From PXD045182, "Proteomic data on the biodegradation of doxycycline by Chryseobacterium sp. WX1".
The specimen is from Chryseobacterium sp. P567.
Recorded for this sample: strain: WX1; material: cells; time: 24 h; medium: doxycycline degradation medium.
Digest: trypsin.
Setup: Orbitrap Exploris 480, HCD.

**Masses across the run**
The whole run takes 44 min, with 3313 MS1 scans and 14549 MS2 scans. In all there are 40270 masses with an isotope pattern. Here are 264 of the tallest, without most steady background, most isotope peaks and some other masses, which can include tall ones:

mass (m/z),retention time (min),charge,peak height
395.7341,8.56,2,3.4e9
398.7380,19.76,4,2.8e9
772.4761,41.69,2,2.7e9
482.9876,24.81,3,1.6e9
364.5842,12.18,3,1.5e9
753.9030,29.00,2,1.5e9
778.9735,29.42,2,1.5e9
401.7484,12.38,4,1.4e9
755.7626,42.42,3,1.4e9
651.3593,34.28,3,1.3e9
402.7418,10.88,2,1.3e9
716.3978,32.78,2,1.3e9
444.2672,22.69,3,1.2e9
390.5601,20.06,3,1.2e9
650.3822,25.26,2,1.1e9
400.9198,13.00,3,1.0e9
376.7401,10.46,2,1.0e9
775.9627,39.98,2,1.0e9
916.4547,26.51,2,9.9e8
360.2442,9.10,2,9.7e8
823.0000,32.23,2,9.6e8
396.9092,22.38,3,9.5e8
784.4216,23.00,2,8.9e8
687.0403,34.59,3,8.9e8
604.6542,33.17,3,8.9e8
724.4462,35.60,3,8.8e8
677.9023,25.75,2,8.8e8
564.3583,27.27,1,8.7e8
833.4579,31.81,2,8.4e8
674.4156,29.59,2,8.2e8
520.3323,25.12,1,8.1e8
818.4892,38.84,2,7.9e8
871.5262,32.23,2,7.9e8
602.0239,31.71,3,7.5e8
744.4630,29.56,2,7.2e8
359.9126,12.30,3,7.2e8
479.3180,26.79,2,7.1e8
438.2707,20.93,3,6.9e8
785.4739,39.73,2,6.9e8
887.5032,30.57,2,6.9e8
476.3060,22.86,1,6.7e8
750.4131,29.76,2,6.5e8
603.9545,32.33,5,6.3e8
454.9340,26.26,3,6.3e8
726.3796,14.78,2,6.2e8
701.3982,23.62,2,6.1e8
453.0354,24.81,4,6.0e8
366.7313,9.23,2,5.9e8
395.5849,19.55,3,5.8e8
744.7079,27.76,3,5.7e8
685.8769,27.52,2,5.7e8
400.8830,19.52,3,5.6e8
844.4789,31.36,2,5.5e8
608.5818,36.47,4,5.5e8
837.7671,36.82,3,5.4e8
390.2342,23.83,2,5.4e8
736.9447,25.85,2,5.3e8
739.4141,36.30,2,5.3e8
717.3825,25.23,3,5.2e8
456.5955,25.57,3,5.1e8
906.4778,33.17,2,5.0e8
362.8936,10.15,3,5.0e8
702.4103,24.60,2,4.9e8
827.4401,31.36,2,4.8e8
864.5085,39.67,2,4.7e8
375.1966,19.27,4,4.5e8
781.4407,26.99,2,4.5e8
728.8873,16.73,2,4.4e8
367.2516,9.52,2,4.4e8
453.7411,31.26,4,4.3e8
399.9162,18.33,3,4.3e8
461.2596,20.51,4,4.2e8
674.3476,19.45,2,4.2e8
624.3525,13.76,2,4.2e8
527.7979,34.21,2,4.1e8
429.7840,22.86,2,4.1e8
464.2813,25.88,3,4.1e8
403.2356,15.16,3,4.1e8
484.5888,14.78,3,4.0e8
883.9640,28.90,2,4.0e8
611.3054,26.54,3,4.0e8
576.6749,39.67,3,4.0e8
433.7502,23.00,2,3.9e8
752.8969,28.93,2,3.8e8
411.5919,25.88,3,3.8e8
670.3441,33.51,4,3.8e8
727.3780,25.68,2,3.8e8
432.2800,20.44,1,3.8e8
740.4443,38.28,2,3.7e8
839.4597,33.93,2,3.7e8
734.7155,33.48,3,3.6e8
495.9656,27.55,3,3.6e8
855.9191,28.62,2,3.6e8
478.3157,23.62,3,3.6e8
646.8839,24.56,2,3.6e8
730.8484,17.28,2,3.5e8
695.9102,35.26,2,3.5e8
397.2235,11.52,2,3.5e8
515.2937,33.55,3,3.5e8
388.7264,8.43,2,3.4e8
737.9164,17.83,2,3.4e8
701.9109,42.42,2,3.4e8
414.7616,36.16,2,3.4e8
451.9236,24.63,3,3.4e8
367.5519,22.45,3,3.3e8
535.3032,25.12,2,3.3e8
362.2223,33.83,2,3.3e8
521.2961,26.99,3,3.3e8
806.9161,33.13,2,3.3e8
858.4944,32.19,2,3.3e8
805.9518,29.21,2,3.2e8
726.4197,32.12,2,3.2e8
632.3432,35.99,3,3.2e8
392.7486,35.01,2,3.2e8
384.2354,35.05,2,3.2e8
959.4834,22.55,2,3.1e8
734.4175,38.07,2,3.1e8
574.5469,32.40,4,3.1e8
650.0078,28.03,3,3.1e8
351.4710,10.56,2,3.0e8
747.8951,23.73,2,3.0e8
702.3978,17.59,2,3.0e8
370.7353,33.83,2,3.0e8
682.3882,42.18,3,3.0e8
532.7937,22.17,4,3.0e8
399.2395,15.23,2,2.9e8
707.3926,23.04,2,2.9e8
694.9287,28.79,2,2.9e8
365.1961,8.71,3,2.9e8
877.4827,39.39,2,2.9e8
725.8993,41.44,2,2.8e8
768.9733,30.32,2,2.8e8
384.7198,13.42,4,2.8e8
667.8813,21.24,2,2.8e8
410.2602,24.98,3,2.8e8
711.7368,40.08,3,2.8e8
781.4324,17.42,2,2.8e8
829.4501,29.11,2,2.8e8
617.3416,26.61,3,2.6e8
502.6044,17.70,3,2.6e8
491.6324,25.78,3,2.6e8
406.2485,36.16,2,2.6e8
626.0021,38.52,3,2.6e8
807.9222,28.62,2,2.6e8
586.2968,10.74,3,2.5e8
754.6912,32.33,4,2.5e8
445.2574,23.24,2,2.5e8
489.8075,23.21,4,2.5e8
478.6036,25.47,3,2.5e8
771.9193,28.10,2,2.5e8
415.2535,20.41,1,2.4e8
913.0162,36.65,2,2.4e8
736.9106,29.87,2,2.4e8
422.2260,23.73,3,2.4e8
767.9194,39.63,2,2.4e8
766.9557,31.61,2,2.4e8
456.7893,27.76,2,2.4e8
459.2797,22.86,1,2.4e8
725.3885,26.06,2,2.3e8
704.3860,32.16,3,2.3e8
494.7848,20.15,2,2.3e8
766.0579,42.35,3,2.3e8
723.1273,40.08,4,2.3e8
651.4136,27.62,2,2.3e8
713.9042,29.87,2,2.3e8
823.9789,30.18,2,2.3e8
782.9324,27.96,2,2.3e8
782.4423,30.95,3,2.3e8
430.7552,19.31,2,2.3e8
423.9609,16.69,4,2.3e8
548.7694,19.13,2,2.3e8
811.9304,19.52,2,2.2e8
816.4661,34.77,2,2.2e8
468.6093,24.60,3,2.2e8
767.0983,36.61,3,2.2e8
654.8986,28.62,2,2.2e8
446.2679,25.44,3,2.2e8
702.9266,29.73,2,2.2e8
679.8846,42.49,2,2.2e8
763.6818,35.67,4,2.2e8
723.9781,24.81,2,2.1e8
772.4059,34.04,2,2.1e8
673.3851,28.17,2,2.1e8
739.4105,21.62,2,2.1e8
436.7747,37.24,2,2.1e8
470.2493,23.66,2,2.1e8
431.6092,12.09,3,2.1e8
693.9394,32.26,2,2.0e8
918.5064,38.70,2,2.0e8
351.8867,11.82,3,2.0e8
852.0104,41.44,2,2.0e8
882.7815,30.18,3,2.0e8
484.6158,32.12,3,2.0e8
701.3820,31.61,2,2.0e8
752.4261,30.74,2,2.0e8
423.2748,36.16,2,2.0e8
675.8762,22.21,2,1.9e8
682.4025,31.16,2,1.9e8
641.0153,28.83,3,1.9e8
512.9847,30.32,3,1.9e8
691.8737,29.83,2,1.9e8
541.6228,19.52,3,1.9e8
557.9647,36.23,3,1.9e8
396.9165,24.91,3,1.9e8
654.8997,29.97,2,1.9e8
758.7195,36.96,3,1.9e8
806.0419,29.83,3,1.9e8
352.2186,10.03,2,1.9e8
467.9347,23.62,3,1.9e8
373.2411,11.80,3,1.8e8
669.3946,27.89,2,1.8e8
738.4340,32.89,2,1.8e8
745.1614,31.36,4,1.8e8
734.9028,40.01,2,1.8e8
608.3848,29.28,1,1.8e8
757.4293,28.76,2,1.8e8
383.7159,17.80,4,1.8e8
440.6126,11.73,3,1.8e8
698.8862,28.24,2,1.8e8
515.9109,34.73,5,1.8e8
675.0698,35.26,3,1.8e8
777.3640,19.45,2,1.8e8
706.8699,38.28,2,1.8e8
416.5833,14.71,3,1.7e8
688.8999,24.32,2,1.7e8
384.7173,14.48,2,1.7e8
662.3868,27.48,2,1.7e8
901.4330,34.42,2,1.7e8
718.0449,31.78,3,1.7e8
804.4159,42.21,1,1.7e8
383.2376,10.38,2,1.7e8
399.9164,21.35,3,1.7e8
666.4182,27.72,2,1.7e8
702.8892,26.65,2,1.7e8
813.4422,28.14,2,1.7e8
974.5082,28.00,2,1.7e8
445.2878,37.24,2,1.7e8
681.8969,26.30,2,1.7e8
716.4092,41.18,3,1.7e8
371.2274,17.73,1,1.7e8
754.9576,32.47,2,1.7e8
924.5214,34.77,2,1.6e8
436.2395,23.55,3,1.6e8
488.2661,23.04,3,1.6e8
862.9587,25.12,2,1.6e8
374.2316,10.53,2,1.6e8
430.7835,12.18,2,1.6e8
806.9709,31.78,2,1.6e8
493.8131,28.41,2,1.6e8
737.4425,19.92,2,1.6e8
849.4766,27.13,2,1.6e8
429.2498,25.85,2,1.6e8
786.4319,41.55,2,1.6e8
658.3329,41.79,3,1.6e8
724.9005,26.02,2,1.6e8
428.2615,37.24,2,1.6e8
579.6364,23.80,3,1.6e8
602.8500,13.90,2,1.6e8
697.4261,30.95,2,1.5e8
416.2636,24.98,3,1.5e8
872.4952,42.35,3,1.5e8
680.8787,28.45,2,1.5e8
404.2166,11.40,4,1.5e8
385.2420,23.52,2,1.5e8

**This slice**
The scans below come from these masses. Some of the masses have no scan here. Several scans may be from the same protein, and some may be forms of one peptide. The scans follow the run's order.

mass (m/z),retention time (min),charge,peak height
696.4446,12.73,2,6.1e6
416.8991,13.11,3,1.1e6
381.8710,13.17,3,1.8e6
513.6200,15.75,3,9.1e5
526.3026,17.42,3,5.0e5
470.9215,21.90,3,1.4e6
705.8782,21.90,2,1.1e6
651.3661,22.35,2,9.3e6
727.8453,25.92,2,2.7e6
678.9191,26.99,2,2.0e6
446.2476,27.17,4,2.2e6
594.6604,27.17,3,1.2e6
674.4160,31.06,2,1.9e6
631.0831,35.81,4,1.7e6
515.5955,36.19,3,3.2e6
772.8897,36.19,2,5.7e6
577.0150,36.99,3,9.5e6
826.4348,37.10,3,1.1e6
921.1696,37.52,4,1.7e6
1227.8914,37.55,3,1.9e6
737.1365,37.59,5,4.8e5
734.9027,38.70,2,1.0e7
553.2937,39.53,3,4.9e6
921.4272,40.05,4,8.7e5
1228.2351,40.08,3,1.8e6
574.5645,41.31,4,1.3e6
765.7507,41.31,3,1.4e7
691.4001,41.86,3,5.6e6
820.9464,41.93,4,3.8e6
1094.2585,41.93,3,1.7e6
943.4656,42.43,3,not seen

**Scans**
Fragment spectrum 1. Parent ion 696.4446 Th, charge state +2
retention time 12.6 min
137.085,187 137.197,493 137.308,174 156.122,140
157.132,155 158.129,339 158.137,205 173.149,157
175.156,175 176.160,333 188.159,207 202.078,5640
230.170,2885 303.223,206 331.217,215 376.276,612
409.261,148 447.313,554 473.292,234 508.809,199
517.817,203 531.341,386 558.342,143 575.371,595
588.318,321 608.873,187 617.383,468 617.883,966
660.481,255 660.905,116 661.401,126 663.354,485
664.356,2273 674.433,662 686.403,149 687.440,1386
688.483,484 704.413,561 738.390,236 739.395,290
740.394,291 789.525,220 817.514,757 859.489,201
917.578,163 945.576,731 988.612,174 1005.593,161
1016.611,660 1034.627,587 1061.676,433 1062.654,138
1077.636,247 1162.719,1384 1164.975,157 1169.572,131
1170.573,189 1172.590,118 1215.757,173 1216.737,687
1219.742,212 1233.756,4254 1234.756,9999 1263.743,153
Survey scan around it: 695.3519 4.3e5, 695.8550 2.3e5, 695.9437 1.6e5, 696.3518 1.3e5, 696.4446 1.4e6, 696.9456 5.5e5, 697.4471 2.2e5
Annotation: none made
Call: unidentified

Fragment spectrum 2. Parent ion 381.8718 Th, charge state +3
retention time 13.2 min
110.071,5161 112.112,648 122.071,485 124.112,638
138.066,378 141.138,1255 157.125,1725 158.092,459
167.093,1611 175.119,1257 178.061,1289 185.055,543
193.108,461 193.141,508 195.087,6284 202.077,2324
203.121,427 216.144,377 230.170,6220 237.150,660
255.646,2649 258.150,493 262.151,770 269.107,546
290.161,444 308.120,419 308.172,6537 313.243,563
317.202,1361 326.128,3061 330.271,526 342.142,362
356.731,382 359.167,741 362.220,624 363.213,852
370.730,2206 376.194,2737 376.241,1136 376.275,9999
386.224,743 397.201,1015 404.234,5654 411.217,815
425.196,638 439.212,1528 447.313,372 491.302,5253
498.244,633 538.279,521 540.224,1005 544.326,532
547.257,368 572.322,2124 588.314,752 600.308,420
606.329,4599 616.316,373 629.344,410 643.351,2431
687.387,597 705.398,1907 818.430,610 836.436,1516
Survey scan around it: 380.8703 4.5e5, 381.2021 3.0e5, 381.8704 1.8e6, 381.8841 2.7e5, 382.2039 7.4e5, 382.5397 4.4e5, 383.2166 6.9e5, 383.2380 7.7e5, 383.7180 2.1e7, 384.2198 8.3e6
Annotation:
- 376.28: y1 +K[TMT6plex]
- 491.30: y2 +D
- 606.33: y3 +D
- 705.40: y4 +V
- 836.44: y5 +M
- 308.17: b3 +LGH
- 439.21: b4 +M
- 538.28: b5 +V
- 237.15: y2-H2O 2+
- 588.31: y3-H2O
- 687.39: y4-H2O
- 818.43: y5-H2O
- 290.16: b3-H2O
- 411.22: a4
- 376.19: precursor-NH3 3+
- 167.09: internal GH-CO
- 195.09: internal GH
- 269.11: internal HM
- 326.13: internal GHM
- 425.20: internal GHMV
- 110.07: Imm-H
- 230.17: whole tag
Call: LGHMVDDK[TMT6plex] 99%

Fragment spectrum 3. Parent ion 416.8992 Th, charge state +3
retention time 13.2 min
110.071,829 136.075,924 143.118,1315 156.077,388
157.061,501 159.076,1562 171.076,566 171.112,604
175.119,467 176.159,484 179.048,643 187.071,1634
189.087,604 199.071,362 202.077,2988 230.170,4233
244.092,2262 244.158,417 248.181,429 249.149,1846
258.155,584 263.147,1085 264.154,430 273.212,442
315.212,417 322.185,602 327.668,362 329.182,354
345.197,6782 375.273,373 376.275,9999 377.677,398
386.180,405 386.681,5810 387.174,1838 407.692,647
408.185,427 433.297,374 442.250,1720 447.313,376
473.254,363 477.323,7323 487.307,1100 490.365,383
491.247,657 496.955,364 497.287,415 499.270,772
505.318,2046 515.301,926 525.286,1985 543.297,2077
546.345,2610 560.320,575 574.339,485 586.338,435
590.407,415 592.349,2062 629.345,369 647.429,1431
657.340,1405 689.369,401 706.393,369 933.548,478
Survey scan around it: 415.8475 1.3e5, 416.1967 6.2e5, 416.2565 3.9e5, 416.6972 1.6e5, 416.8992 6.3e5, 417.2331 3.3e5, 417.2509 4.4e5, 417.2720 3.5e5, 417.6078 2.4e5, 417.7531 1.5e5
Annotation:
- 376.28: y1 +K[TMT6plex]
- 505.32: y2 +E
- 592.35: y3 +S
- 706.39: y4 +N
- 345.20: b1 +[TMT6plex]-D
- 442.25: b2 +P
- 543.30: b3 +T
- 657.34: b4 +N
- 487.31: y2-H2O
- 244.16: y2-H2O 2+
- 574.34: y3-H2O
- 689.37: y4-NH3
- 525.29: b3-H2O
- 515.30: a3
- 629.35: a4
- 230.17: whole tag
Call: [TMT6plex]-DPTNSEK[TMT6plex] 95%

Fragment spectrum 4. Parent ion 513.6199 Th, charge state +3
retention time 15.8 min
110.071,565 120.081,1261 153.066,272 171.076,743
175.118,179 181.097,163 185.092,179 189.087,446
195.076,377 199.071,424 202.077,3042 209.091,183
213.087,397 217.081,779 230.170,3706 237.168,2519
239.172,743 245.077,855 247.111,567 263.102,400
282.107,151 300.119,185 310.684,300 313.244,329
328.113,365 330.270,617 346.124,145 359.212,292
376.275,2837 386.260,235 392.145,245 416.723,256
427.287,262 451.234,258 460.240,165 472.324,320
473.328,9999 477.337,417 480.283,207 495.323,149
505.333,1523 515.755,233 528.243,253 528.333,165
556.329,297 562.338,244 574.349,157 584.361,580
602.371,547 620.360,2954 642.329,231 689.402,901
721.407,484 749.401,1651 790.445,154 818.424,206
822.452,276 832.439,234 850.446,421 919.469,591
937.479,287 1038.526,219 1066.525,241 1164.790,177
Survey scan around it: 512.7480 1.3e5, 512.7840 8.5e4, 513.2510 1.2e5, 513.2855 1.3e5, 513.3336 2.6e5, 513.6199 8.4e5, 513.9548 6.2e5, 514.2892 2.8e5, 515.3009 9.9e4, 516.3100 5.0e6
Annotation:
- 376.28: y1 +K[TMT6plex]
- 473.33: y2 +P
- 237.17: y2 2+
- 602.37: y3 +E
- 689.40: y4 +S
- 790.45: y5 +T
- 505.33: b2 +K[TMT6plex]F
- 620.36: b3 +D
- 310.68: b3 2+
- 749.40: b4 +E
- 850.45: b5 +T
- 937.48: b6 +S
- 1066.53: b7 +E
- 584.36: y3-H2O
- 832.44: b5-H2O
- 416.72: b5-H2O 2+
- 919.47: b6-H2O
- 460.24: b6-H2O 2+
- 330.27: a1
- 477.34: a2
- 721.41: a4
- 822.45: a5
- 1038.53: a7
- 171.08: internal TS-H2O
- 189.09: internal TS
- 199.07: internal SE-H2O
- 217.08: internal SE
- 245.08: internal DE
- 263.10: internal FD
- 328.11: internal DET-H2O
- 346.12: internal DET
- 392.15: internal FDE
- 120.08: Imm-F
- 230.17: whole tag
Call: K[TMT6plex]FDETSEPK[TMT6plex] 90%

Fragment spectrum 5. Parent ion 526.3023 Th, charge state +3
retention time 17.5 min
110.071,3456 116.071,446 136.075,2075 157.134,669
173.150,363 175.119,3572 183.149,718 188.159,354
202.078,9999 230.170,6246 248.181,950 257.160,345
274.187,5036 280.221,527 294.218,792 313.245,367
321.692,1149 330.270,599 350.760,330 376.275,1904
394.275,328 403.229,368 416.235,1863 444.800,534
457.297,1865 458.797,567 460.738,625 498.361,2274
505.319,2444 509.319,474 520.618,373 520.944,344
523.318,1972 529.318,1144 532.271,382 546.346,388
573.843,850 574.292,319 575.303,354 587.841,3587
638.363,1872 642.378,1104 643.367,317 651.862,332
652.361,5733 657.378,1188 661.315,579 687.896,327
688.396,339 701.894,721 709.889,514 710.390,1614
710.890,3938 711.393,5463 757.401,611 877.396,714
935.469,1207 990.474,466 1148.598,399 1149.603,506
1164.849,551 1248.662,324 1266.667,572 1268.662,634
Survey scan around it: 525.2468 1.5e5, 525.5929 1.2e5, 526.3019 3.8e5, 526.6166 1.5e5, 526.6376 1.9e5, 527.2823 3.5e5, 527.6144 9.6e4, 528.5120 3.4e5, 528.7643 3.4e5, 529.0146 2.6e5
Annotation:
- 175.12: y1 +R
- 274.19: y2 +V
- 403.23: y3 +E
- 532.27: y4 +E
- 661.32: y5 +E
- 877.40: y7 +SE
- 990.47: y8 +L
- 294.22: b1 2+ +[TMT6plex]-K[TMT6plex]
- 350.76: b2 2+ +L
- 394.28: b3 2+ +S
- 458.80: b4 2+ +E
- 523.32: b5 2+ +E
- 587.84: b6 2+ +E
- 652.36: b7 2+ +E
- 701.89: b8 2+ +V
- 257.16: y2-NH3
- 230.17: whole tag
Call: [TMT6plex]-K[TMT6plex]LSEEEEVR 99%

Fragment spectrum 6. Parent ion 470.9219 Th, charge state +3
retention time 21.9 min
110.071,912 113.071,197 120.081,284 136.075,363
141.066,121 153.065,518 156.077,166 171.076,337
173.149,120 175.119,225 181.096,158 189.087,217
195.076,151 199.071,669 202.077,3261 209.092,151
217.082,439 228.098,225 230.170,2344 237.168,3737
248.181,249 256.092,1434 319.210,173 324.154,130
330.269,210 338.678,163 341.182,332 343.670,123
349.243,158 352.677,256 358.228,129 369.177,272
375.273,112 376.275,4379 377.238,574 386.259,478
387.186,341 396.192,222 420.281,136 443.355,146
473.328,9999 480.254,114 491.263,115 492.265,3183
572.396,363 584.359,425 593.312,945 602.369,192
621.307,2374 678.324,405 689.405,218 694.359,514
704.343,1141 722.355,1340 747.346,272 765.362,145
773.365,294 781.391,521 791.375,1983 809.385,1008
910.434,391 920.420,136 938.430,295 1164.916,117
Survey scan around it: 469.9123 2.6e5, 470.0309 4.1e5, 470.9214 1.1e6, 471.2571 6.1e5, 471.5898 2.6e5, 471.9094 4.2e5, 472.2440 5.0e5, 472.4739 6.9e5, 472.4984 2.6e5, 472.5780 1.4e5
Relative to scan 4, this peptide measures about 128.09 Da lighter. Recurring here: that scan's y1, y2, y2 2+, y3 and y4. Moved by the same mass: that scan's b2 to 377.24 (b1 here), b3 to 492.27 (b2 here), b4 to 621.31 (b3 here), b5 to 722.36 (b4 here), b6 to 809.39 (b5 here).
Annotation:
- 376.28: y1 +K[TMT6plex]
- 473.33: y2 +P
- 237.17: y2 2+
- 602.37: y3 +E
- 689.41: y4 +S
- 377.24: b1 +[TMT6plex]-F
- 492.27: b2 +D
- 621.31: b3 +E
- 722.36: b4 +T
- 809.39: b5 +S
- 938.43: b6 +E
- 584.36: y3-H2O
- 704.34: b4-H2O
- 791.38: b5-H2O
- 920.42: b6-H2O
- 349.24: a1
- 593.31: a3
- 694.36: a4
- 781.39: a5
- 910.43: a6
- 171.08: internal TS-H2O
- 189.09: internal TS
- 199.07: internal SE-H2O
- 217.08: internal SE
- 120.08: Imm-F
- 230.17: whole tag
Call: [TMT6plex]-FDETSEPK[TMT6plex] 95%

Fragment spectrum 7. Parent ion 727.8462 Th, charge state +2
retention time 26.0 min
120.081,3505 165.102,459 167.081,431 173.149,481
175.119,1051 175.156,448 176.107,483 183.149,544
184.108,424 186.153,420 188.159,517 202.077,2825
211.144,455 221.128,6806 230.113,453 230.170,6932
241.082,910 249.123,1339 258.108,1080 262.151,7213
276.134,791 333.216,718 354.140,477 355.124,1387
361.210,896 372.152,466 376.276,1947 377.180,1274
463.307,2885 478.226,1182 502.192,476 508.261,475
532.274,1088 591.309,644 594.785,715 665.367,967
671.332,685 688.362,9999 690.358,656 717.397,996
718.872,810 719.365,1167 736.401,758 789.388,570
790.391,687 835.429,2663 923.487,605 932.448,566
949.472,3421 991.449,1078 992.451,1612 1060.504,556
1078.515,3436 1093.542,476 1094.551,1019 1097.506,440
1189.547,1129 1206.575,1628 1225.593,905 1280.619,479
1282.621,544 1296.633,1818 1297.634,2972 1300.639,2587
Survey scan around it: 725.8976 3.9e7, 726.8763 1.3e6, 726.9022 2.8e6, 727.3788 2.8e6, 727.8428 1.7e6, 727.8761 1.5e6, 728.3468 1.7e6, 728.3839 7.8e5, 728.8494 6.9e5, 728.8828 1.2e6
Annotation:
- 175.12: y1 +R
- 262.15: y2 +S
- 478.23: y4 +TD
- 591.31: y5 +I
- 688.36: y6 +P
- 835.43: y7 +F
- 949.47: y8 +N
- 1206.58: y10 +QE
- 249.12: b2 +TF
- 377.18: b3 +Q
- 1078.52: b9
- 671.33: y6-NH3
- 932.45: y8-NH3
- 1189.55: y10-NH3
- 594.79: y10-H2O 2+
- 1060.50: b9-H2O
- 221.13: a2
- 183.15: internal PI-CO
- 211.14: internal PI
- 230.11: internal QE-CO
- 258.11: internal QE
- 276.13: internal FQ
- 354.14: internal QEN-H2O
- 372.15: internal QEN
- 120.08: Imm-F
Call: TFQENFPITDSR 99%

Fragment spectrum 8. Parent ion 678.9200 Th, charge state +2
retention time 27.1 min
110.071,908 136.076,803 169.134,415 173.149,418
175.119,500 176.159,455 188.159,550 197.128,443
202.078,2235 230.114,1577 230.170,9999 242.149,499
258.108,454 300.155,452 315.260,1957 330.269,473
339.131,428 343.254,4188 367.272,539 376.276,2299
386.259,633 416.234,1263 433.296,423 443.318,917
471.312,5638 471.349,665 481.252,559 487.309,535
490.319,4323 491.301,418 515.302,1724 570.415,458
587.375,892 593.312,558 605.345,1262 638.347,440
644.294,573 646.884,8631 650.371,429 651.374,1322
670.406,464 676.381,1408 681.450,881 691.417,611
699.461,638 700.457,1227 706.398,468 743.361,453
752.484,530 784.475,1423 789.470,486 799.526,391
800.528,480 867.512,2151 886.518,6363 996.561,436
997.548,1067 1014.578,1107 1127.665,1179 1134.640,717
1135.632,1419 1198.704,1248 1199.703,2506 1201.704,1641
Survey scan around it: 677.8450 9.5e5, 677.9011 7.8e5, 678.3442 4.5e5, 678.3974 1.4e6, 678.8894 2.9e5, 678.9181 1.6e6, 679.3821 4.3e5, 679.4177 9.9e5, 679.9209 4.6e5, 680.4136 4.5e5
Annotation:
- 376.28: y1 +K[TMT6plex]
- 433.30: y2 +G
- 490.32: y3 +G
- 605.35: y4 +D
- 676.38: y5 +A
- 789.47: y6 +L
- 886.52: y7 +P
- 1014.58: y8 +Q
- 343.25: b1 +[TMT6plex]-L
- 471.31: b2 +Q
- 681.45: b4 +PL
- 752.48: b5 +A
- 867.51: b6 +D
- 996.56: y8-H2O
- 997.55: y8-NH3
- 315.26: a1
- 443.32: a2
- 670.41: precursor-NH3 2+
- 300.16: internal LAD
- 230.17: whole tag
Call: [TMT6plex]-LQPLADGGK[TMT6plex] 90%

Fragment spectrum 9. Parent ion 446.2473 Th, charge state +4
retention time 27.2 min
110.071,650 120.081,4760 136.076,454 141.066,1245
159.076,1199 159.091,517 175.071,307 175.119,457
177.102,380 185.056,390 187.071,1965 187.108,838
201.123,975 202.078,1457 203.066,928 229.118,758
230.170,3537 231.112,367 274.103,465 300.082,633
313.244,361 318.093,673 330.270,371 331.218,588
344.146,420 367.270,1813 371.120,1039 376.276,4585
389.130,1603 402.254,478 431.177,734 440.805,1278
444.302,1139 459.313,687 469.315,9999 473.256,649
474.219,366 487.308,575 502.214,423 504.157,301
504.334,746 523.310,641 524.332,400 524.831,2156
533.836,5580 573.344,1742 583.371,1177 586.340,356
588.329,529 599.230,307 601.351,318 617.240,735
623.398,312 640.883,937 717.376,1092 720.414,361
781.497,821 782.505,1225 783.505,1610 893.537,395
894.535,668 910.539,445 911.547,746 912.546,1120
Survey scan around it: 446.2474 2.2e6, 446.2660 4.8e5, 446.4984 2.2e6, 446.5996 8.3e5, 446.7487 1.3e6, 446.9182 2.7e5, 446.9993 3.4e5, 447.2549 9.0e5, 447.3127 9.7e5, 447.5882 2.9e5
Annotation:
- 376.28: y1 +K[TMT6plex]
- 367.27: y2 2+ +K[TMT6plex]
- 440.81: y3 2+ +F
- 469.32: y4 2+ +G
- 533.84: y5 2+ +E
- 583.37: y6 2+ +V
- 640.88: y7 2+ +D
- 187.07: b2 +AD
- 274.10: b3 +S
- 389.13: b4 +D
- 502.21: b5 +I
- 617.24: b6 +D
- 524.83: y5-H2O 2+
- 371.12: b4-H2O
- 599.23: b6-H2O
- 159.08: a2
- 474.22: a5
- 175.07: internal DS-CO
- 185.06: internal DS-H2O
- 201.12: internal DI-CO
- 203.07: internal DS
- 229.12: internal DI
- 300.08: internal DSD-H2O
- 318.09: internal DSD
- 344.15: internal DID
- 431.18: internal DSDI
- 120.08: Imm-F
- 230.17: whole tag
Call: ADSDIDVEGFK[TMT6plex]K[TMT6plex] 99%

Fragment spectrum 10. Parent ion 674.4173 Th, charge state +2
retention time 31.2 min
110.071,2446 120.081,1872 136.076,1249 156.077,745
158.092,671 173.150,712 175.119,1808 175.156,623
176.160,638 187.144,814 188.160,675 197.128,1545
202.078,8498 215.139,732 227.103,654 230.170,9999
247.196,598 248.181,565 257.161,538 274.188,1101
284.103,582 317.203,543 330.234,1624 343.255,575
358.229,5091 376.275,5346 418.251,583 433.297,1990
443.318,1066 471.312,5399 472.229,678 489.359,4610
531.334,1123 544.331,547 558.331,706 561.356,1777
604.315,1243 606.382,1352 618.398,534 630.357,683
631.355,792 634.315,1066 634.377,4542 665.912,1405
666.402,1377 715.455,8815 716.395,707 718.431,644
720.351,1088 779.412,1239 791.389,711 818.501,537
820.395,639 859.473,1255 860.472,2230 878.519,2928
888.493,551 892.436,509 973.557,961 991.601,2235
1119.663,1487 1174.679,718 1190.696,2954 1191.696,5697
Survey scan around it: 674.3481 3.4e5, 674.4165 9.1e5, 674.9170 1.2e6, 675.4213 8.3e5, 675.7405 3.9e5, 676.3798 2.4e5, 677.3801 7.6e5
Annotation:
- 376.28: y1 +K[TMT6plex]
- 489.36: y2 +L
- 718.43: y4 +ND
- 317.20: b1 +[TMT6plex]-S
- 418.25: b2 +T
- 531.33: b3 +L
- 859.47: b6 +VND
- 230.17: whole tag
Call: [TMT6plex]-STLVNDLK[TMT6plex] 90%

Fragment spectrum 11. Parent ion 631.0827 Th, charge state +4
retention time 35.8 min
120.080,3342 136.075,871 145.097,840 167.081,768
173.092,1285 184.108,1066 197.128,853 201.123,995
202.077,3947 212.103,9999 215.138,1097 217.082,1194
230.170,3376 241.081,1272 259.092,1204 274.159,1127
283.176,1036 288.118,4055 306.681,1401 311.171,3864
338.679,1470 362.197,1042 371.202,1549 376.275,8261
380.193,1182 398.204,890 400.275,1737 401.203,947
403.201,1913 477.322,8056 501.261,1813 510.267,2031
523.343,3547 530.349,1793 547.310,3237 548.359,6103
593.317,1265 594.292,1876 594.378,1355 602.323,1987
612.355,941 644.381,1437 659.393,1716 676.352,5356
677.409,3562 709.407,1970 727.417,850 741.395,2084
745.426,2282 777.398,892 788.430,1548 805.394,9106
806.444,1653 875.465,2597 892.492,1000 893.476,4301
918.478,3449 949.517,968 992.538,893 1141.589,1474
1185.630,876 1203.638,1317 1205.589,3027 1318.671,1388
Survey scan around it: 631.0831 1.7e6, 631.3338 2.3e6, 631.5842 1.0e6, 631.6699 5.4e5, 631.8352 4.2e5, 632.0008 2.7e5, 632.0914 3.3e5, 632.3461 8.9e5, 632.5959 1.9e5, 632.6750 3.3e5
Annotation:
- 376.28: y1 +K[TMT6plex]
- 477.32: y2 +T
- 548.36: y3 +A
- 806.44: y5 +EE
- 893.48: y6 +S
- 992.54: y7 +V
- 1203.64: y9 +PN
- 602.32: y9 2+
- 400.28: b2 +[TMT6plex]-LG
- 547.31: b3 +M[Oxidation]
- 676.35: b4 +E
- 805.39: b5 +E
- 918.48: b6 +L
- 1205.59: b9 +TAD
- 1318.67: b10 +I
- 530.35: y3-H2O
- 659.39: y4-H2O
- 788.43: y5-H2O
- 875.47: y6-H2O
- 1185.63: y9-H2O
- 593.32: y9-H2O 2+
- 612.36: b4-CH4SO
- 741.40: b5-CH4SO
- 1141.59: b9-CH4SO
- 777.40: a5
- 145.10: internal TA-CO
- 173.09: internal TA
- 184.11: internal PN-CO
- 197.13: internal LT-H2O
- 212.10: internal PN
- 215.14: internal LT
- 217.08: internal SE
- 241.08: internal EE-H2O
- 259.09: internal EE
- 288.12: internal TAD
- 311.17: internal PNV
- 398.20: internal PNVS
- 401.20: internal LTAD
- 230.17: whole tag
Call: [TMT6plex]-LGM[Oxidation]EELTADIPNVSEEATK[TMT6plex] 99%

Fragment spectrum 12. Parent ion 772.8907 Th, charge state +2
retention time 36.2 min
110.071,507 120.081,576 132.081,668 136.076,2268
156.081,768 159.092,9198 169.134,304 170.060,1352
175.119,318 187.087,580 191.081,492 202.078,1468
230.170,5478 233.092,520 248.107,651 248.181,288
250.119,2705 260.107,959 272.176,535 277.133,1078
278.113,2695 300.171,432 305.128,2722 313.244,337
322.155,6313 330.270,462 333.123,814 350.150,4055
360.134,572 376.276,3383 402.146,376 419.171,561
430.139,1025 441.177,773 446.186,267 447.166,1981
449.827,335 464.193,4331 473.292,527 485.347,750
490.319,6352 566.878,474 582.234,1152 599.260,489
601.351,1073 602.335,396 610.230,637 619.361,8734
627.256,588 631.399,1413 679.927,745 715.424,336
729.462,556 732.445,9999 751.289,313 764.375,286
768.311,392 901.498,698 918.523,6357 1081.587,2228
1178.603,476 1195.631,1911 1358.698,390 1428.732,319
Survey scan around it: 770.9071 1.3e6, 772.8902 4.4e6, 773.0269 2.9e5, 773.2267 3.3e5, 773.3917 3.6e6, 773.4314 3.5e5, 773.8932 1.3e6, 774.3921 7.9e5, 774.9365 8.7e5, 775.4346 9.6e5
Annotation:
- 376.28: y1 +K[TMT6plex]
- 490.32: y2 +N
- 619.36: y3 +E
- 732.45: y4 +L
- 918.52: y5 +W
- 1081.59: y6 +Y
- 1195.63: y7 +N
- 1358.70: y8 +Y
- 350.15: b2 +WY
- 464.19: b3 +N
- 627.26: b4 +Y
- 473.29: y2-NH3
- 601.35: y3-H2O
- 602.34: y3-NH3
- 715.42: y4-NH3
- 901.50: y5-NH3
- 1178.60: y7-NH3
- 446.19: b3-H2O
- 447.17: b3-NH3
- 610.23: b4-NH3
- 322.16: a2
- 599.26: a4
- 764.38: precursor-NH3 2+
- 250.12: internal YN-CO
- 272.18: internal WL-CO
- 278.11: internal YN
- 300.17: internal WL
- 441.18: internal YNY
- 136.08: Imm-Y
- 159.09: Imm-W
- 230.17: whole tag
Call: WYNYWLENK[TMT6plex] 99%

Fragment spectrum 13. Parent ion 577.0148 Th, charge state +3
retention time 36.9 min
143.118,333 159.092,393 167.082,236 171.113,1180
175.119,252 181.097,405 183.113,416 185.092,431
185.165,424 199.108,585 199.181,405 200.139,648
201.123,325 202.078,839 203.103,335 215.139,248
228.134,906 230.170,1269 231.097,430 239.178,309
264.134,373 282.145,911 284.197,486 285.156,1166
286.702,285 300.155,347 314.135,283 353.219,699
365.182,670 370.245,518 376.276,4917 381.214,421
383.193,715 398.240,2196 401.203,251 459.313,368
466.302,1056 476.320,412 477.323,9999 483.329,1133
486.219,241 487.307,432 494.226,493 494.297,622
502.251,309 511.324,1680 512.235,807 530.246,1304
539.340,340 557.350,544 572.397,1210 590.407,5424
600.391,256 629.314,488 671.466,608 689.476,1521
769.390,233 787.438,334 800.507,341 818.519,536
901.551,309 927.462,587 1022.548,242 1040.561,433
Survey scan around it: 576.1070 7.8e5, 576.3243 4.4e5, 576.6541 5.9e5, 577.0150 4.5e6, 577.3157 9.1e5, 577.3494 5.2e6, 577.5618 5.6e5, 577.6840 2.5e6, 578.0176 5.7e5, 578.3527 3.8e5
Annotation:
- 376.28: y1 +K[TMT6plex]
- 477.32: y2 +T
- 590.41: y3 +L
- 689.48: y4 +V
- 818.52: y5 +E
- 171.11: b2 +LG
- 284.20: b3 +L
- 398.24: b4 +N
- 511.32: b5 +I
- 1040.56: b10
- 459.31: y2-H2O
- 572.40: y3-H2O
- 286.70: y3-H2O 2+
- 671.47: y4-H2O
- 800.51: y5-H2O
- 901.55: y6-H2O
- 381.21: b4-NH3
- 494.30: b5-NH3
- 1022.55: b10-H2O
- 143.12: a2
- 370.25: a4
- 483.33: a5
- 181.10: internal PT-H2O
- 185.09: internal TT-H2O
- 199.11: internal PT
- 200.14: internal LN-CO
- 203.10: internal TT
- 215.14: internal LT
- 228.13: internal LN
- 231.10: internal TE
- 282.15: internal PTT-H2O
- 285.16: internal GLN
- 300.16: internal PTT
- 401.20: internal PTTT
- 530.25: internal PTTTE
- 629.31: internal PTTTEV
- 230.17: whole tag
Call: LGLNIPTTTEVLTK[TMT6plex] 99%

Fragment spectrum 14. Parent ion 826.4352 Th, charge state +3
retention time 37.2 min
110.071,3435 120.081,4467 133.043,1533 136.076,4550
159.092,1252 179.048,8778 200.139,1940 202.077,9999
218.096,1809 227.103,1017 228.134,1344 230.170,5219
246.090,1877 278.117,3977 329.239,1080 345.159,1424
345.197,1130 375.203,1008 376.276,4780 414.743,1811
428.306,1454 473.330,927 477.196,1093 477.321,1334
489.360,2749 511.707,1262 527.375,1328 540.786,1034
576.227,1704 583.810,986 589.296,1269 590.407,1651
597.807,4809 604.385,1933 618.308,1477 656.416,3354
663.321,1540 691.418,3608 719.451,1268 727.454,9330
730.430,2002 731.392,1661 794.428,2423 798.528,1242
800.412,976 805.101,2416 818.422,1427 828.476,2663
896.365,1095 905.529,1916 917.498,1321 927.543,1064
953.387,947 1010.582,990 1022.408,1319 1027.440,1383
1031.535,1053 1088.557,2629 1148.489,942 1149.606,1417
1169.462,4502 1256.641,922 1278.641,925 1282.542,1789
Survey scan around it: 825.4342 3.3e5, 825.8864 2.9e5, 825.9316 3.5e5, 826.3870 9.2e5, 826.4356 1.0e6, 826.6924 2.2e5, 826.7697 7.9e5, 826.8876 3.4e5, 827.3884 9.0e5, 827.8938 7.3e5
Annotation:
- 376.28: y1 +K[TMT6plex]
- 489.36: y2 +L
- 604.39: y3 +D
- 691.42: y4 +S
- 828.48: y5 +H
- 414.74: y5 2+
- 927.54: y6 +V
- 345.20: b1 +[TMT6plex]-D
- 618.31: b3 +WS
- 731.39: b4 +I
- 818.42: b5 +S
- 917.50: b6 +V
- 1031.54: b8 +GG
- 1088.56: b9 +G
- 1256.64: b11 +PA
- 1010.58: y7-CH4SO
- 800.41: b5-H2O
- 805.10: precursor-CH4SO 3+
- 110.07: Imm-H
- 120.08: Imm-F
- 159.09: Imm-W
- 230.17: whole tag
Call: [TMT6plex]-DWSISVGGGPAFM[Oxidation]VHSDLK[TMT6plex] 99%

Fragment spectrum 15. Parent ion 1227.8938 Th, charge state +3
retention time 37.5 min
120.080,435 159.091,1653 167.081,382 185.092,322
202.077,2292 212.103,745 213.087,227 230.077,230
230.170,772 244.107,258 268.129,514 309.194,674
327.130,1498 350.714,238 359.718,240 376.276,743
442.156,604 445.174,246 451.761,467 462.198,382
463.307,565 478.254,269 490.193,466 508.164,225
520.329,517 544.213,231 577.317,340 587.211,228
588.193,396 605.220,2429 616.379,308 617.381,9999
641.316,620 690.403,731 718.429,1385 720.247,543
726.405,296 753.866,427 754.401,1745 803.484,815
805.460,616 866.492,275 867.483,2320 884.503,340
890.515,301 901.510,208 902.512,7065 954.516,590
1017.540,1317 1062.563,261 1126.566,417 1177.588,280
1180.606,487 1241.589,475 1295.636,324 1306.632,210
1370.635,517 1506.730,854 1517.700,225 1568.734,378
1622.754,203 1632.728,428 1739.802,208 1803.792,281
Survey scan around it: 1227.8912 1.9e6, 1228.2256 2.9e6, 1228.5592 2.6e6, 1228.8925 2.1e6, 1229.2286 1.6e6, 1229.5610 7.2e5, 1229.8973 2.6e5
Annotation:
- 376.28: y1 +K[TMT6plex]
- 463.31: y2 +S
- 520.33: y3 +G
- 617.38: y4 +P
- 309.19: y4 2+
- 718.43: y5 +T
- 359.72: y5 2+
- 805.46: y6 +S
- 902.51: y7 +P
- 451.76: y7 2+
- 1017.54: y8 +D
- 1180.61: y9 +Y
- 1295.64: y10 +D
- 1506.73: y12 +PN
- 753.87: y12 2+
- 478.25: b2 +[TMT6plex]-TM[Oxidation]
- 641.32: b3 +Y
- 754.40: b4 +I
- 867.48: b5 +I
- 954.52: b6 +S
- 1126.57: b8 +GD
- 1241.59: b9 +D
- 1370.64: b10 +E
- 1517.70: b11 +F
- 1632.73: b12 +D
- 1803.79: b15 +GGG
- 350.71: y5-H2O 2+
- 884.50: y7-H2O
- 577.32: b3-CH4SO
- 690.40: b4-CH4SO
- 803.48: b5-CH4SO
- 890.52: b6-CH4SO
- 1062.56: b8-CH4SO
- 1177.59: b9-CH4SO
- 1306.63: b10-CH4SO
- 1568.73: b12-CH4SO
- 1739.80: b15-CH4SO
- 726.41: a4
- 167.08: internal PS-H2O
- 185.09: internal PS
- 212.10: internal PN
- 213.09: internal DP
- 230.08: internal ND
- 244.11: internal GW
- 327.13: internal DPN
- 442.16: internal DPND
- 490.19: internal PNDY
- 508.16: internal NDYD
- 605.22: internal PNDYD
- 120.08: Imm-F
- 159.09: Imm-W
- 230.17: whole tag
Call: [TMT6plex]-TM[Oxidation]YIISGDDEFDGGGWADPNDYDPSTPGSK[TMT6plex] 99%

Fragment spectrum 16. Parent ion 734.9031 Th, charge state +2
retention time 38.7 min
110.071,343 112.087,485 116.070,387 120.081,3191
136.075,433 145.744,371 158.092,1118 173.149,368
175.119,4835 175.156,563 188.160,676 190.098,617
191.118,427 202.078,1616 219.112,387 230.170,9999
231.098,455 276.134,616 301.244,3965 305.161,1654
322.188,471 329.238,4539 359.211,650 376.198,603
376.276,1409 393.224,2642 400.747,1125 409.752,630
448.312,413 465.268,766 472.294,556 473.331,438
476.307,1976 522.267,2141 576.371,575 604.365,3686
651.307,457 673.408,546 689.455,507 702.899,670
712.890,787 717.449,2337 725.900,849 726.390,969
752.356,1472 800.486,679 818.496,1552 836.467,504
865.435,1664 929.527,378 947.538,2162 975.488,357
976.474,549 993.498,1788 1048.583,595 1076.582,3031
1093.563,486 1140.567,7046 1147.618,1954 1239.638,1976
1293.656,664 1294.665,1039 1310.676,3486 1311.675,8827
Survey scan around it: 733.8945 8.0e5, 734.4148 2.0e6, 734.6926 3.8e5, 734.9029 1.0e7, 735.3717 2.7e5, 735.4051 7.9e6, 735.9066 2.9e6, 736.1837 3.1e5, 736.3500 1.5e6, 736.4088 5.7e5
Annotation:
- 175.12: y1 +R
- 322.19: y2 +F
- 393.22: y3 +A
- 522.27: y4 +E
- 651.31: y5 +E
- 752.36: y6 +T
- 865.44: y7 +L
- 993.50: y8 +Q
- 1140.57: y9 +F
- 329.24: b1 +[TMT6plex]-V
- 476.31: b2 +F
- 604.37: b3 +Q
- 717.45: b4 +L
- 818.50: b5 +T
- 947.54: b6 +E
- 1076.58: b7 +E
- 1147.62: b8 +A
- 158.09: y1-NH3
- 305.16: y2-NH3
- 376.20: y3-NH3
- 975.49: y8-H2O
- 976.47: y8-NH3
- 800.49: b5-H2O
- 929.53: b6-H2O
- 301.24: a1
- 448.31: a2
- 576.37: a3
- 689.46: a4
- 1048.58: a7
- 725.90: precursor-H2O 2+
- 726.39: precursor-NH3 2+
- 191.12: internal AF-CO
- 219.11: internal AF
- 231.10: internal TE
- 276.13: internal FQ
- 112.09: Imm-R-NH3
- 120.08: Imm-F
- 230.17: whole tag
Call: [TMT6plex]-VFQLTEEAFR 99%

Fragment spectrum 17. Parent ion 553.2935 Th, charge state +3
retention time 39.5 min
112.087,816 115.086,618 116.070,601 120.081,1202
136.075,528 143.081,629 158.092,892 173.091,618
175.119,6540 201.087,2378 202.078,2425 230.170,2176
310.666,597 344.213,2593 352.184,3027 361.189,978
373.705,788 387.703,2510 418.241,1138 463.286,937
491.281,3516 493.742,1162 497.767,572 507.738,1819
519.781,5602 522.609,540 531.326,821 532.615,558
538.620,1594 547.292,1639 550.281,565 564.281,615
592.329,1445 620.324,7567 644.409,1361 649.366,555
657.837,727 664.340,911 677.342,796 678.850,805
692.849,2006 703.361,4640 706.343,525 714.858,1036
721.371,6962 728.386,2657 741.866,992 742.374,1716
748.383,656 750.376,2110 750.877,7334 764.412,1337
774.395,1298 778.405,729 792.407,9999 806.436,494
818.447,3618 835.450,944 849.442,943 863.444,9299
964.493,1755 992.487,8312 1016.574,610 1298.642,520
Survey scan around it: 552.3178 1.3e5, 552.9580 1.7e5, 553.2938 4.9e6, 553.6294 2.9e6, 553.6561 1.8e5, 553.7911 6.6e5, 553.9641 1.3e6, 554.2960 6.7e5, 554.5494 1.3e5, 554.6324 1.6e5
Annotation:
- 175.12: y1 +R
- 418.24: y4 +SGV
- 531.33: y5 +I
- 644.41: y6 +L
- 519.78: y10 2+
- 657.84: y12 2+ +FE
- 344.21: b1 +[TMT6plex]-N
- 491.28: b2 +F
- 620.32: b3 +E
- 721.37: b4 +T
- 792.41: b5 +A
- 863.44: b6 +A
- 158.09: y1-NH3
- 778.41: y7-NH3
- 849.44: y8-NH3
- 703.36: b4-H2O
- 774.40: b5-H2O
- 463.29: a2
- 592.33: a3
- 764.41: a5
- 835.45: a6
- 547.29: precursor-H2O 3+
- 115.09: internal AA-CO
- 143.08: internal AA
- 173.09: internal TA
- 112.09: Imm-R-NH3
- 120.08: Imm-F
- 230.17: whole tag
Call: [TMT6plex]-NFETAAELISGVR and a sodium ion in place of a proton (+21.982 Da), position not fixed by the fragments 90%

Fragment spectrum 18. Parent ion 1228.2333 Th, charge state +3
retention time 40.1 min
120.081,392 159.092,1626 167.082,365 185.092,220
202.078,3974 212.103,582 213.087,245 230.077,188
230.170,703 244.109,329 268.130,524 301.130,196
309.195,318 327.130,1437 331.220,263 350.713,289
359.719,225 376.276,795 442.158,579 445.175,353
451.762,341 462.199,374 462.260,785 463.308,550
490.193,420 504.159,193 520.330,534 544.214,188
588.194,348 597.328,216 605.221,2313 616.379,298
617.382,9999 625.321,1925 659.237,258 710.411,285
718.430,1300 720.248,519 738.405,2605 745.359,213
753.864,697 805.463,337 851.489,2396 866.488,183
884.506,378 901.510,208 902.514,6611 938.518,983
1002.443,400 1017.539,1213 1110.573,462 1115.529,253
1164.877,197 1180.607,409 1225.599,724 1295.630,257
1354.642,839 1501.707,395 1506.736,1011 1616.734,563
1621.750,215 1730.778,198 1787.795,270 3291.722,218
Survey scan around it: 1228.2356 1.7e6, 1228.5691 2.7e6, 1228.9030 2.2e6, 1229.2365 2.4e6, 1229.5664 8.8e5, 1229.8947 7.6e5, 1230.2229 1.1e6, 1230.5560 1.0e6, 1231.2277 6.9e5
Annotation:
- 376.28: y1 +K[TMT6plex]
- 463.31: y2 +S
- 520.33: y3 +G
- 617.38: y4 +P
- 309.20: y4 2+
- 718.43: y5 +T
- 359.72: y5 2+
- 805.46: y6 +S
- 902.51: y7 +P
- 451.76: y7 2+
- 1017.54: y8 +D
- 1180.61: y9 +Y
- 1295.63: y10 +D
- 1506.74: y12 +PN
- 753.86: y12 2+
- 1621.75: y13 +D
- 331.22: b1 +[TMT6plex]-T
- 462.26: b2 +M
- 625.32: b3 +Y
- 738.41: b4 +I
- 851.49: b5 +I
- 938.52: b6 +S
- 1110.57: b8 +GD
- 1225.60: b9 +D
- 1354.64: b10 +E
- 1501.71: b11 +F
- 1616.73: b12 +D
- 1730.78: b14 +GG
- 1787.80: b15 +G
- 350.71: y5-H2O 2+
- 884.51: y7-H2O
- 745.36: y12-NH3 2+
- 597.33: a3
- 710.41: a4
- 167.08: internal PS-H2O
- 185.09: internal PS
- 212.10: internal PN
- 213.09: internal DP
- 230.08: internal ND
- 327.13: internal DPN
- 442.16: internal DPND
- 490.19: internal PNDY
- 605.22: internal PNDYD
- 120.08: Imm-F
- 159.09: Imm-W
- 230.17: whole tag
Call: [TMT6plex]-TMYIISGDDEFDGGGW[Oxidation]ADPNDYDPSTPGSK[TMT6plex] isolated at M+1 90%

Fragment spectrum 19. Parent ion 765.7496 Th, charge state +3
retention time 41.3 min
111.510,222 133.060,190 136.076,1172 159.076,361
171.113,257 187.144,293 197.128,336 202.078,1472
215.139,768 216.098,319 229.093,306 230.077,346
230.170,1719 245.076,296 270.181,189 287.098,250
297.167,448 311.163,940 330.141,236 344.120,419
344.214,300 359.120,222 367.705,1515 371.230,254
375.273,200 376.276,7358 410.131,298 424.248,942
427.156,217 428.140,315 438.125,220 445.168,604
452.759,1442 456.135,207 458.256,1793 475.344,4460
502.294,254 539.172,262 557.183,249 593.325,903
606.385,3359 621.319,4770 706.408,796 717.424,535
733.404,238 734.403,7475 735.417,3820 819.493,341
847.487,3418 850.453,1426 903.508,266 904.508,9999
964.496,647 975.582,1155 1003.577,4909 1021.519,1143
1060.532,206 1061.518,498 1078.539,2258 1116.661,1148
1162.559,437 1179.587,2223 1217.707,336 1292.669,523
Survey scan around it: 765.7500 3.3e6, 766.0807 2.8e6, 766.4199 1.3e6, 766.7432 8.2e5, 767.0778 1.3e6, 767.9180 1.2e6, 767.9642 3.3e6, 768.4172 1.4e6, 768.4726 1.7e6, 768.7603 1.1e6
Annotation:
- 376.28: y1 +K[TMT6plex]
- 475.34: y2 +V
- 606.39: y3 +M
- 850.45: y5 +DE
- 964.50: y6 +N
- 1021.52: y7 +G
- 1078.54: y8 +G
- 1179.59: y9 +T
- 1292.67: y10 +I
- 344.21: b1 +[TMT6plex]-N
- 458.26: b2 +N
- 621.32: b3 +Y
- 734.40: b4 +L
- 847.49: b5 +I
- 904.51: b6 +G
- 1003.58: b7 +V
- 1116.66: b8 +I
- 1217.71: b9 +T
- 1060.53: y8-H2O
- 1061.52: y8-NH3
- 1162.56: y9-NH3
- 593.33: a3
- 706.41: a4
- 819.49: a5
- 975.58: a7
- 159.08: internal TG
- 171.11: internal IG
- 187.14: internal IT-CO
- 197.13: internal IT-H2O
- 215.14: internal IT
- 216.10: internal TGG
- 229.09: internal GGN
- 230.08: internal ND
- 245.08: internal DE
- 270.18: internal IGV
- 287.10: internal GND
- 330.14: internal TGGN
- 344.12: internal GGND
- 359.12: internal NDE
- 371.23: internal GVIT
- 136.08: Imm-Y
- 230.17: whole tag
Call: [TMT6plex]-NNYLIGVITGGNDEMVK[TMT6plex] 85% or [TMT6plex]-NNYIIGVITGGNDEMVK[TMT6plex] 15%

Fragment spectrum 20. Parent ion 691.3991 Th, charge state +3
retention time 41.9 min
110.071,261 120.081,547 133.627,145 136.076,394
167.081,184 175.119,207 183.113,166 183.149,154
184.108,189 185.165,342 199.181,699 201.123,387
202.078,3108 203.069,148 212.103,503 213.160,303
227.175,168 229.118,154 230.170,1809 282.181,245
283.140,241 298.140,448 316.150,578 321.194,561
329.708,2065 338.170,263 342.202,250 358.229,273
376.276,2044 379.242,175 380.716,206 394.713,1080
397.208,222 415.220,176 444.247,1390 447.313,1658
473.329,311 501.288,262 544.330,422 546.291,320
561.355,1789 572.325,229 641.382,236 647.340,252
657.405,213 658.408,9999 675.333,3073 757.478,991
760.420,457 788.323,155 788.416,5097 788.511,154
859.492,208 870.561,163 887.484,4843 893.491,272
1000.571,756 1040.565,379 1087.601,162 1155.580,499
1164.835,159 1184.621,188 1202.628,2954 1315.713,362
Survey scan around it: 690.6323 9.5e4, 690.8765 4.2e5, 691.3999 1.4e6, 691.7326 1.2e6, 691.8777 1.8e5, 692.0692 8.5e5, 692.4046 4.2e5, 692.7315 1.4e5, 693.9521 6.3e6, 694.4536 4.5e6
Annotation:
- 376.28: y1 +K[TMT6plex]
- 447.31: y2 +A
- 561.36: y3 +N
- 658.41: y4 +P
- 329.71: y4 2+
- 757.48: y5 +V
- 379.24: y5 2+
- 870.56: y6 +I
- 572.33: y14 3+
- 358.23: b1 +[TMT6plex]-Q
- 546.29: b3 +GM
- 675.33: b4 +E
- 788.42: b5 +I
- 887.48: b6 +V
- 1000.57: b7 +I
- 1087.60: b8 +S
- 1202.63: b9 +D
- 1315.71: b10 +I
- 544.33: y3-NH3
- 641.38: y4-NH3
- 321.19: y4-NH3 2+
- 1184.62: b9-H2O
- 647.34: a4
- 760.42: a5
- 859.49: a6
- 183.11: internal IS-H2O
- 184.11: internal PN-CO
- 185.17: internal IV-CO
- 201.12: internal IS
- 212.10: internal PN
- 213.16: internal IV
- 229.12: internal DI
- 283.14: internal PNA
- 298.14: internal ISD-H2O
- 316.15: internal ISD
- 342.20: internal EIV
- 415.22: internal VISD
- 230.17: whole tag
Call: [TMT6plex]-QGMEIVISDIVPNAK[TMT6plex] 99%

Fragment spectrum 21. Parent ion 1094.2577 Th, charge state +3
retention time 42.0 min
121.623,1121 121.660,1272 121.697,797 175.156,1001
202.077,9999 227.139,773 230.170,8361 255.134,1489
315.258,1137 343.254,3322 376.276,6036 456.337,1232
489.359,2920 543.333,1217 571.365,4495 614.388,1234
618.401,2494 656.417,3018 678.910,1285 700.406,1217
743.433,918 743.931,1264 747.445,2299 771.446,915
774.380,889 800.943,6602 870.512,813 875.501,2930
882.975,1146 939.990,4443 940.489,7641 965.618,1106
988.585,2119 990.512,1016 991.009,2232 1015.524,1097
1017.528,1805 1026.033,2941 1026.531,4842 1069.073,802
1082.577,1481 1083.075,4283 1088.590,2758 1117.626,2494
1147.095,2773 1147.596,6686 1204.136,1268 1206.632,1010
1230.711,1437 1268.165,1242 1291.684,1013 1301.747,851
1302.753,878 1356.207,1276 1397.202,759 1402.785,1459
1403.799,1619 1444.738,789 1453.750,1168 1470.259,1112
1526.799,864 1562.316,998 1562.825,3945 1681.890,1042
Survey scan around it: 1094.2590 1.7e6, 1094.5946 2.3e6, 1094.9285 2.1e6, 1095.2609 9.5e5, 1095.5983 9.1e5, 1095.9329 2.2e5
Annotation:
- 376.28: y1 +K[TMT6plex]
- 489.36: y2 +I
- 618.40: y3 +E
- 747.45: y4 +E
- 875.50: y5 +Q
- 988.59: y6 +I
- 1117.63: y7 +E
- 1230.71: y8 +L
- 1301.75: y9 +A
- 1402.79: y10 +T
- 343.25: b1 +[TMT6plex]-L
- 456.34: b2 +L
- 571.37: b3 +D
- 700.41: b4 +E
- 771.45: b5 +A
- 870.51: b6 +V
- 614.39: b7 2+ +K[TMT6plex]
- 678.91: b8 2+ +E
- 743.43: b9 2+ +E
- 800.94: b10 2+ +D
- 939.99: b12 2+ +YD
- 990.51: b13 2+ +T
- 1026.03: b14 2+ +A
- 1082.58: b15 2+ +L
- 1147.10: b16 2+ +E
- 1444.74: b21-NH3 2+
- 315.26: a1
- 1088.59: precursor-NH3 3+
- 230.17: whole tag
- 743.93: b9 2+ 13C
- 940.49: b12 2+ 13C
- 991.01: b13 2+ 13C
- 1026.53: b14 2+ 13C
- 1147.60: b16 2+ 13C
- 1302.75: y9 13C
- 1403.80: y10 13C
Call: [TMT6plex]-LLDEAVK[TMT6plex]EEDYDTALEIQEEIK[TMT6plex] 99%

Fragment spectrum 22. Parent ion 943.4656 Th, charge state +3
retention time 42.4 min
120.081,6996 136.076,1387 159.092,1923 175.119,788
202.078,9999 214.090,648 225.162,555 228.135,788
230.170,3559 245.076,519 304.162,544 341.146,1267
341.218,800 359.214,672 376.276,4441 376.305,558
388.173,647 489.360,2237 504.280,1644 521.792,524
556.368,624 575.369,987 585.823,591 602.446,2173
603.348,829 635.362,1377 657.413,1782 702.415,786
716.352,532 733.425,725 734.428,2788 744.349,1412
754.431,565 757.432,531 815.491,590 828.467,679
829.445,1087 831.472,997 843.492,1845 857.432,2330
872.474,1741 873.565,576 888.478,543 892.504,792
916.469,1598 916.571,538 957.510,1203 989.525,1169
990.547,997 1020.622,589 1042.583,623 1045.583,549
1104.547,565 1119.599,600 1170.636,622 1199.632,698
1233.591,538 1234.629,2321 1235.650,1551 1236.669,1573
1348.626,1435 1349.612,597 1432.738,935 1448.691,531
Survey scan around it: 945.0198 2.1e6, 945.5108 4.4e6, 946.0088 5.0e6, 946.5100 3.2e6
Annotation:
- 175.12: y1 +R
- 304.16: y2 +E
- 504.28: y4 +SI
- 603.35: y5 +V
- 702.42: y6 +V
- 888.48: y8 +GE
- 989.53: y9 +T
- 1104.55: y10 +D
- 1233.59: y11 +E
- 1348.63: y12 +D
- 556.37: b3 +[TMT6plex]-VLN
- 657.41: b4 +T
- 843.49: b5 +W
- 1119.60: b7 +FE
- 1234.63: b8 +D
- 120.08: Imm-F
- 159.09: Imm-W
- 230.17: whole tag
Call: [TMT6plex]-VLNTWFEDFVDEDTGEVVSIER 99%

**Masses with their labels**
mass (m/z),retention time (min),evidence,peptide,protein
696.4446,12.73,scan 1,no label,-
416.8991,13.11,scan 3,[TMT6plex]-DPTNSEK[TMT6plex],rpoB
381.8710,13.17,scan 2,LGHMVDDK[TMT6plex],rpoB
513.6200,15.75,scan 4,K[TMT6plex]FDETSEPK[TMT6plex],3'-phosphoesterase (A0A411DI19)
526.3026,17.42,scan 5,[TMT6plex]-K[TMT6plex]LSEEEEVR,a variant or close relative of Response regulator transcription factor (A0A411DTZ8)
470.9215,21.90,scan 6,[TMT6plex]-FDETSEPK[TMT6plex],3'-phosphoesterase (A0A411DI19)
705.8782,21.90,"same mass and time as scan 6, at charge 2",[TMT6plex]-FDETSEPK[TMT6plex],3'-phosphoesterase (A0A411DI19)
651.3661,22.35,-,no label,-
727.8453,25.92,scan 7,TFQENFPITDSR,rpoB
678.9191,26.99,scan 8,[TMT6plex]-LQPLADGGK[TMT6plex],nuoH
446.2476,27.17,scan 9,ADSDIDVEGFK[TMT6plex]K[TMT6plex],Hemin-degrading factor (A0A411DLP5)
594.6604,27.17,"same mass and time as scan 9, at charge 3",ADSDIDVEGFK[TMT6plex]K[TMT6plex],Hemin-degrading factor (A0A411DLP5)
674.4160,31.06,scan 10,[TMT6plex]-STLVNDLK[TMT6plex],Hemin-degrading factor (A0A411DLP5)
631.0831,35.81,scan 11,[TMT6plex]-LGM[Oxidation]EELTADIPNVSEEATK[TMT6plex],rpoB
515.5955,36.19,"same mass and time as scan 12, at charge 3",WYNYWLENK[TMT6plex],valS
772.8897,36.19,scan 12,WYNYWLENK[TMT6plex],valS
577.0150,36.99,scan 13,LGLNIPTTTEVLTK[TMT6plex],rpoB
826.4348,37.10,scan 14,[TMT6plex]-DWSISVGGGPAFM[Oxidation]VHSDLK[TMT6plex],OmpA family protein (A0A411DK75)
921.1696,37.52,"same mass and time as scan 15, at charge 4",[TMT6plex]-TM[Oxidation]YIISGDDEFDGGGWADPNDYDPSTPGSK[TMT6plex],OmpA family protein (A0A411DK75)
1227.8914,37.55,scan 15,[TMT6plex]-TM[Oxidation]YIISGDDEFDGGGWADPNDYDPSTPGSK[TMT6plex],OmpA family protein (A0A411DK75)
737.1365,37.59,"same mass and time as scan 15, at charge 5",[TMT6plex]-TM[Oxidation]YIISGDDEFDGGGWADPNDYDPSTPGSK[TMT6plex],OmpA family protein (A0A411DK75)
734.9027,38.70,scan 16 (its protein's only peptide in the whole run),[TMT6plex]-VFQLTEEAFR,N-acetyltransferase (A0A411DJG1) (rests on one peptide)
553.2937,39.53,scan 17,"[TMT6plex]-NFETAAELISGVR, carrying a sodium ion in place of a proton (+21.982 Da) at an undetermined site",valS
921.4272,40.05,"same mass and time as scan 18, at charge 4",[TMT6plex]-TMYIISGDDEFDGGGW[Oxidation]ADPNDYDPSTPGSK[TMT6plex] isolated at M+1,OmpA family protein (A0A411DK75)
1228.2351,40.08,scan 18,[TMT6plex]-TMYIISGDDEFDGGGW[Oxidation]ADPNDYDPSTPGSK[TMT6plex] isolated at M+1,OmpA family protein (A0A411DK75)
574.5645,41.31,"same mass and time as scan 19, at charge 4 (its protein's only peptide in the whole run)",[TMT6plex]-NNYLIGVITGGNDEMVK[TMT6plex],3-deoxy-D-manno-octulosonate 8-phosphate phosphatase (A0A411DS42) (rests on one peptide)
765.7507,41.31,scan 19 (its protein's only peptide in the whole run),[TMT6plex]-NNYLIGVITGGNDEMVK[TMT6plex],3-deoxy-D-manno-octulosonate 8-phosphate phosphatase (A0A411DS42) (rests on one peptide)
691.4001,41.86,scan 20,[TMT6plex]-QGMEIVISDIVPNAK[TMT6plex],Response regulator transcription factor (A0A411DTZ8)
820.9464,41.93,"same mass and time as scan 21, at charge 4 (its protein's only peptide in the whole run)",[TMT6plex]-LLDEAVK[TMT6plex]EEDYDTALEIQEEIK[TMT6plex],Bifunctional nuclease family protein (A0A411DIA6) (rests on one peptide)
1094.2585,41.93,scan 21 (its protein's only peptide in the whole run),[TMT6plex]-LLDEAVK[TMT6plex]EEDYDTALEIQEEIK[TMT6plex],Bifunctional nuclease family protein (A0A411DIA6) (rests on one peptide)
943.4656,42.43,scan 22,[TMT6plex]-VLNTWFEDFVDEDTGEVVSIER,rpoB

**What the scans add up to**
- Scans 2, 3, 7, 11, 13 and 22: 6 peptides of DNA-directed RNA polymerase subunit beta (rpoB, A0A1Z3W4T4, Chryseobacterium indologenes). These scans cover residues 57-68, 249-270, 317-323, 372-385, 813-831 and 1167-1174 of its 1273 residues.
- Scans 4 and 6: 2 peptides of 3'-phosphoesterase (EU348_02010, A0A411DI19, Chryseobacterium indologenes). These scans cover residues 11-19 of its 201 residues.
- Scans 5 and 20: 2 peptides of Response regulator transcription factor (EU348_07440, A0A411DTZ8, Chryseobacterium indologenes) or of its close relatives.
- Scans 9 and 10: 2 peptides of Hemin-degrading factor (EU348_08910, A0A411DLP5, Chryseobacterium indologenes). These scans cover residues 2-9 and 178-189 of its 342 residues.
- Scans 12 and 17: 2 peptides of Valine--tRNA ligase (valS, A0A411DJU5, Chryseobacterium indologenes). These scans cover residues 16-24 and 728-740 of its 871 residues.
- Scans 14, 15 and 18: 2 peptides of OmpA family protein (EU348_05915, A0A411DK75, Chryseobacterium indologenes). These scans cover residues 54-72 and 224-253 of its 371 residues.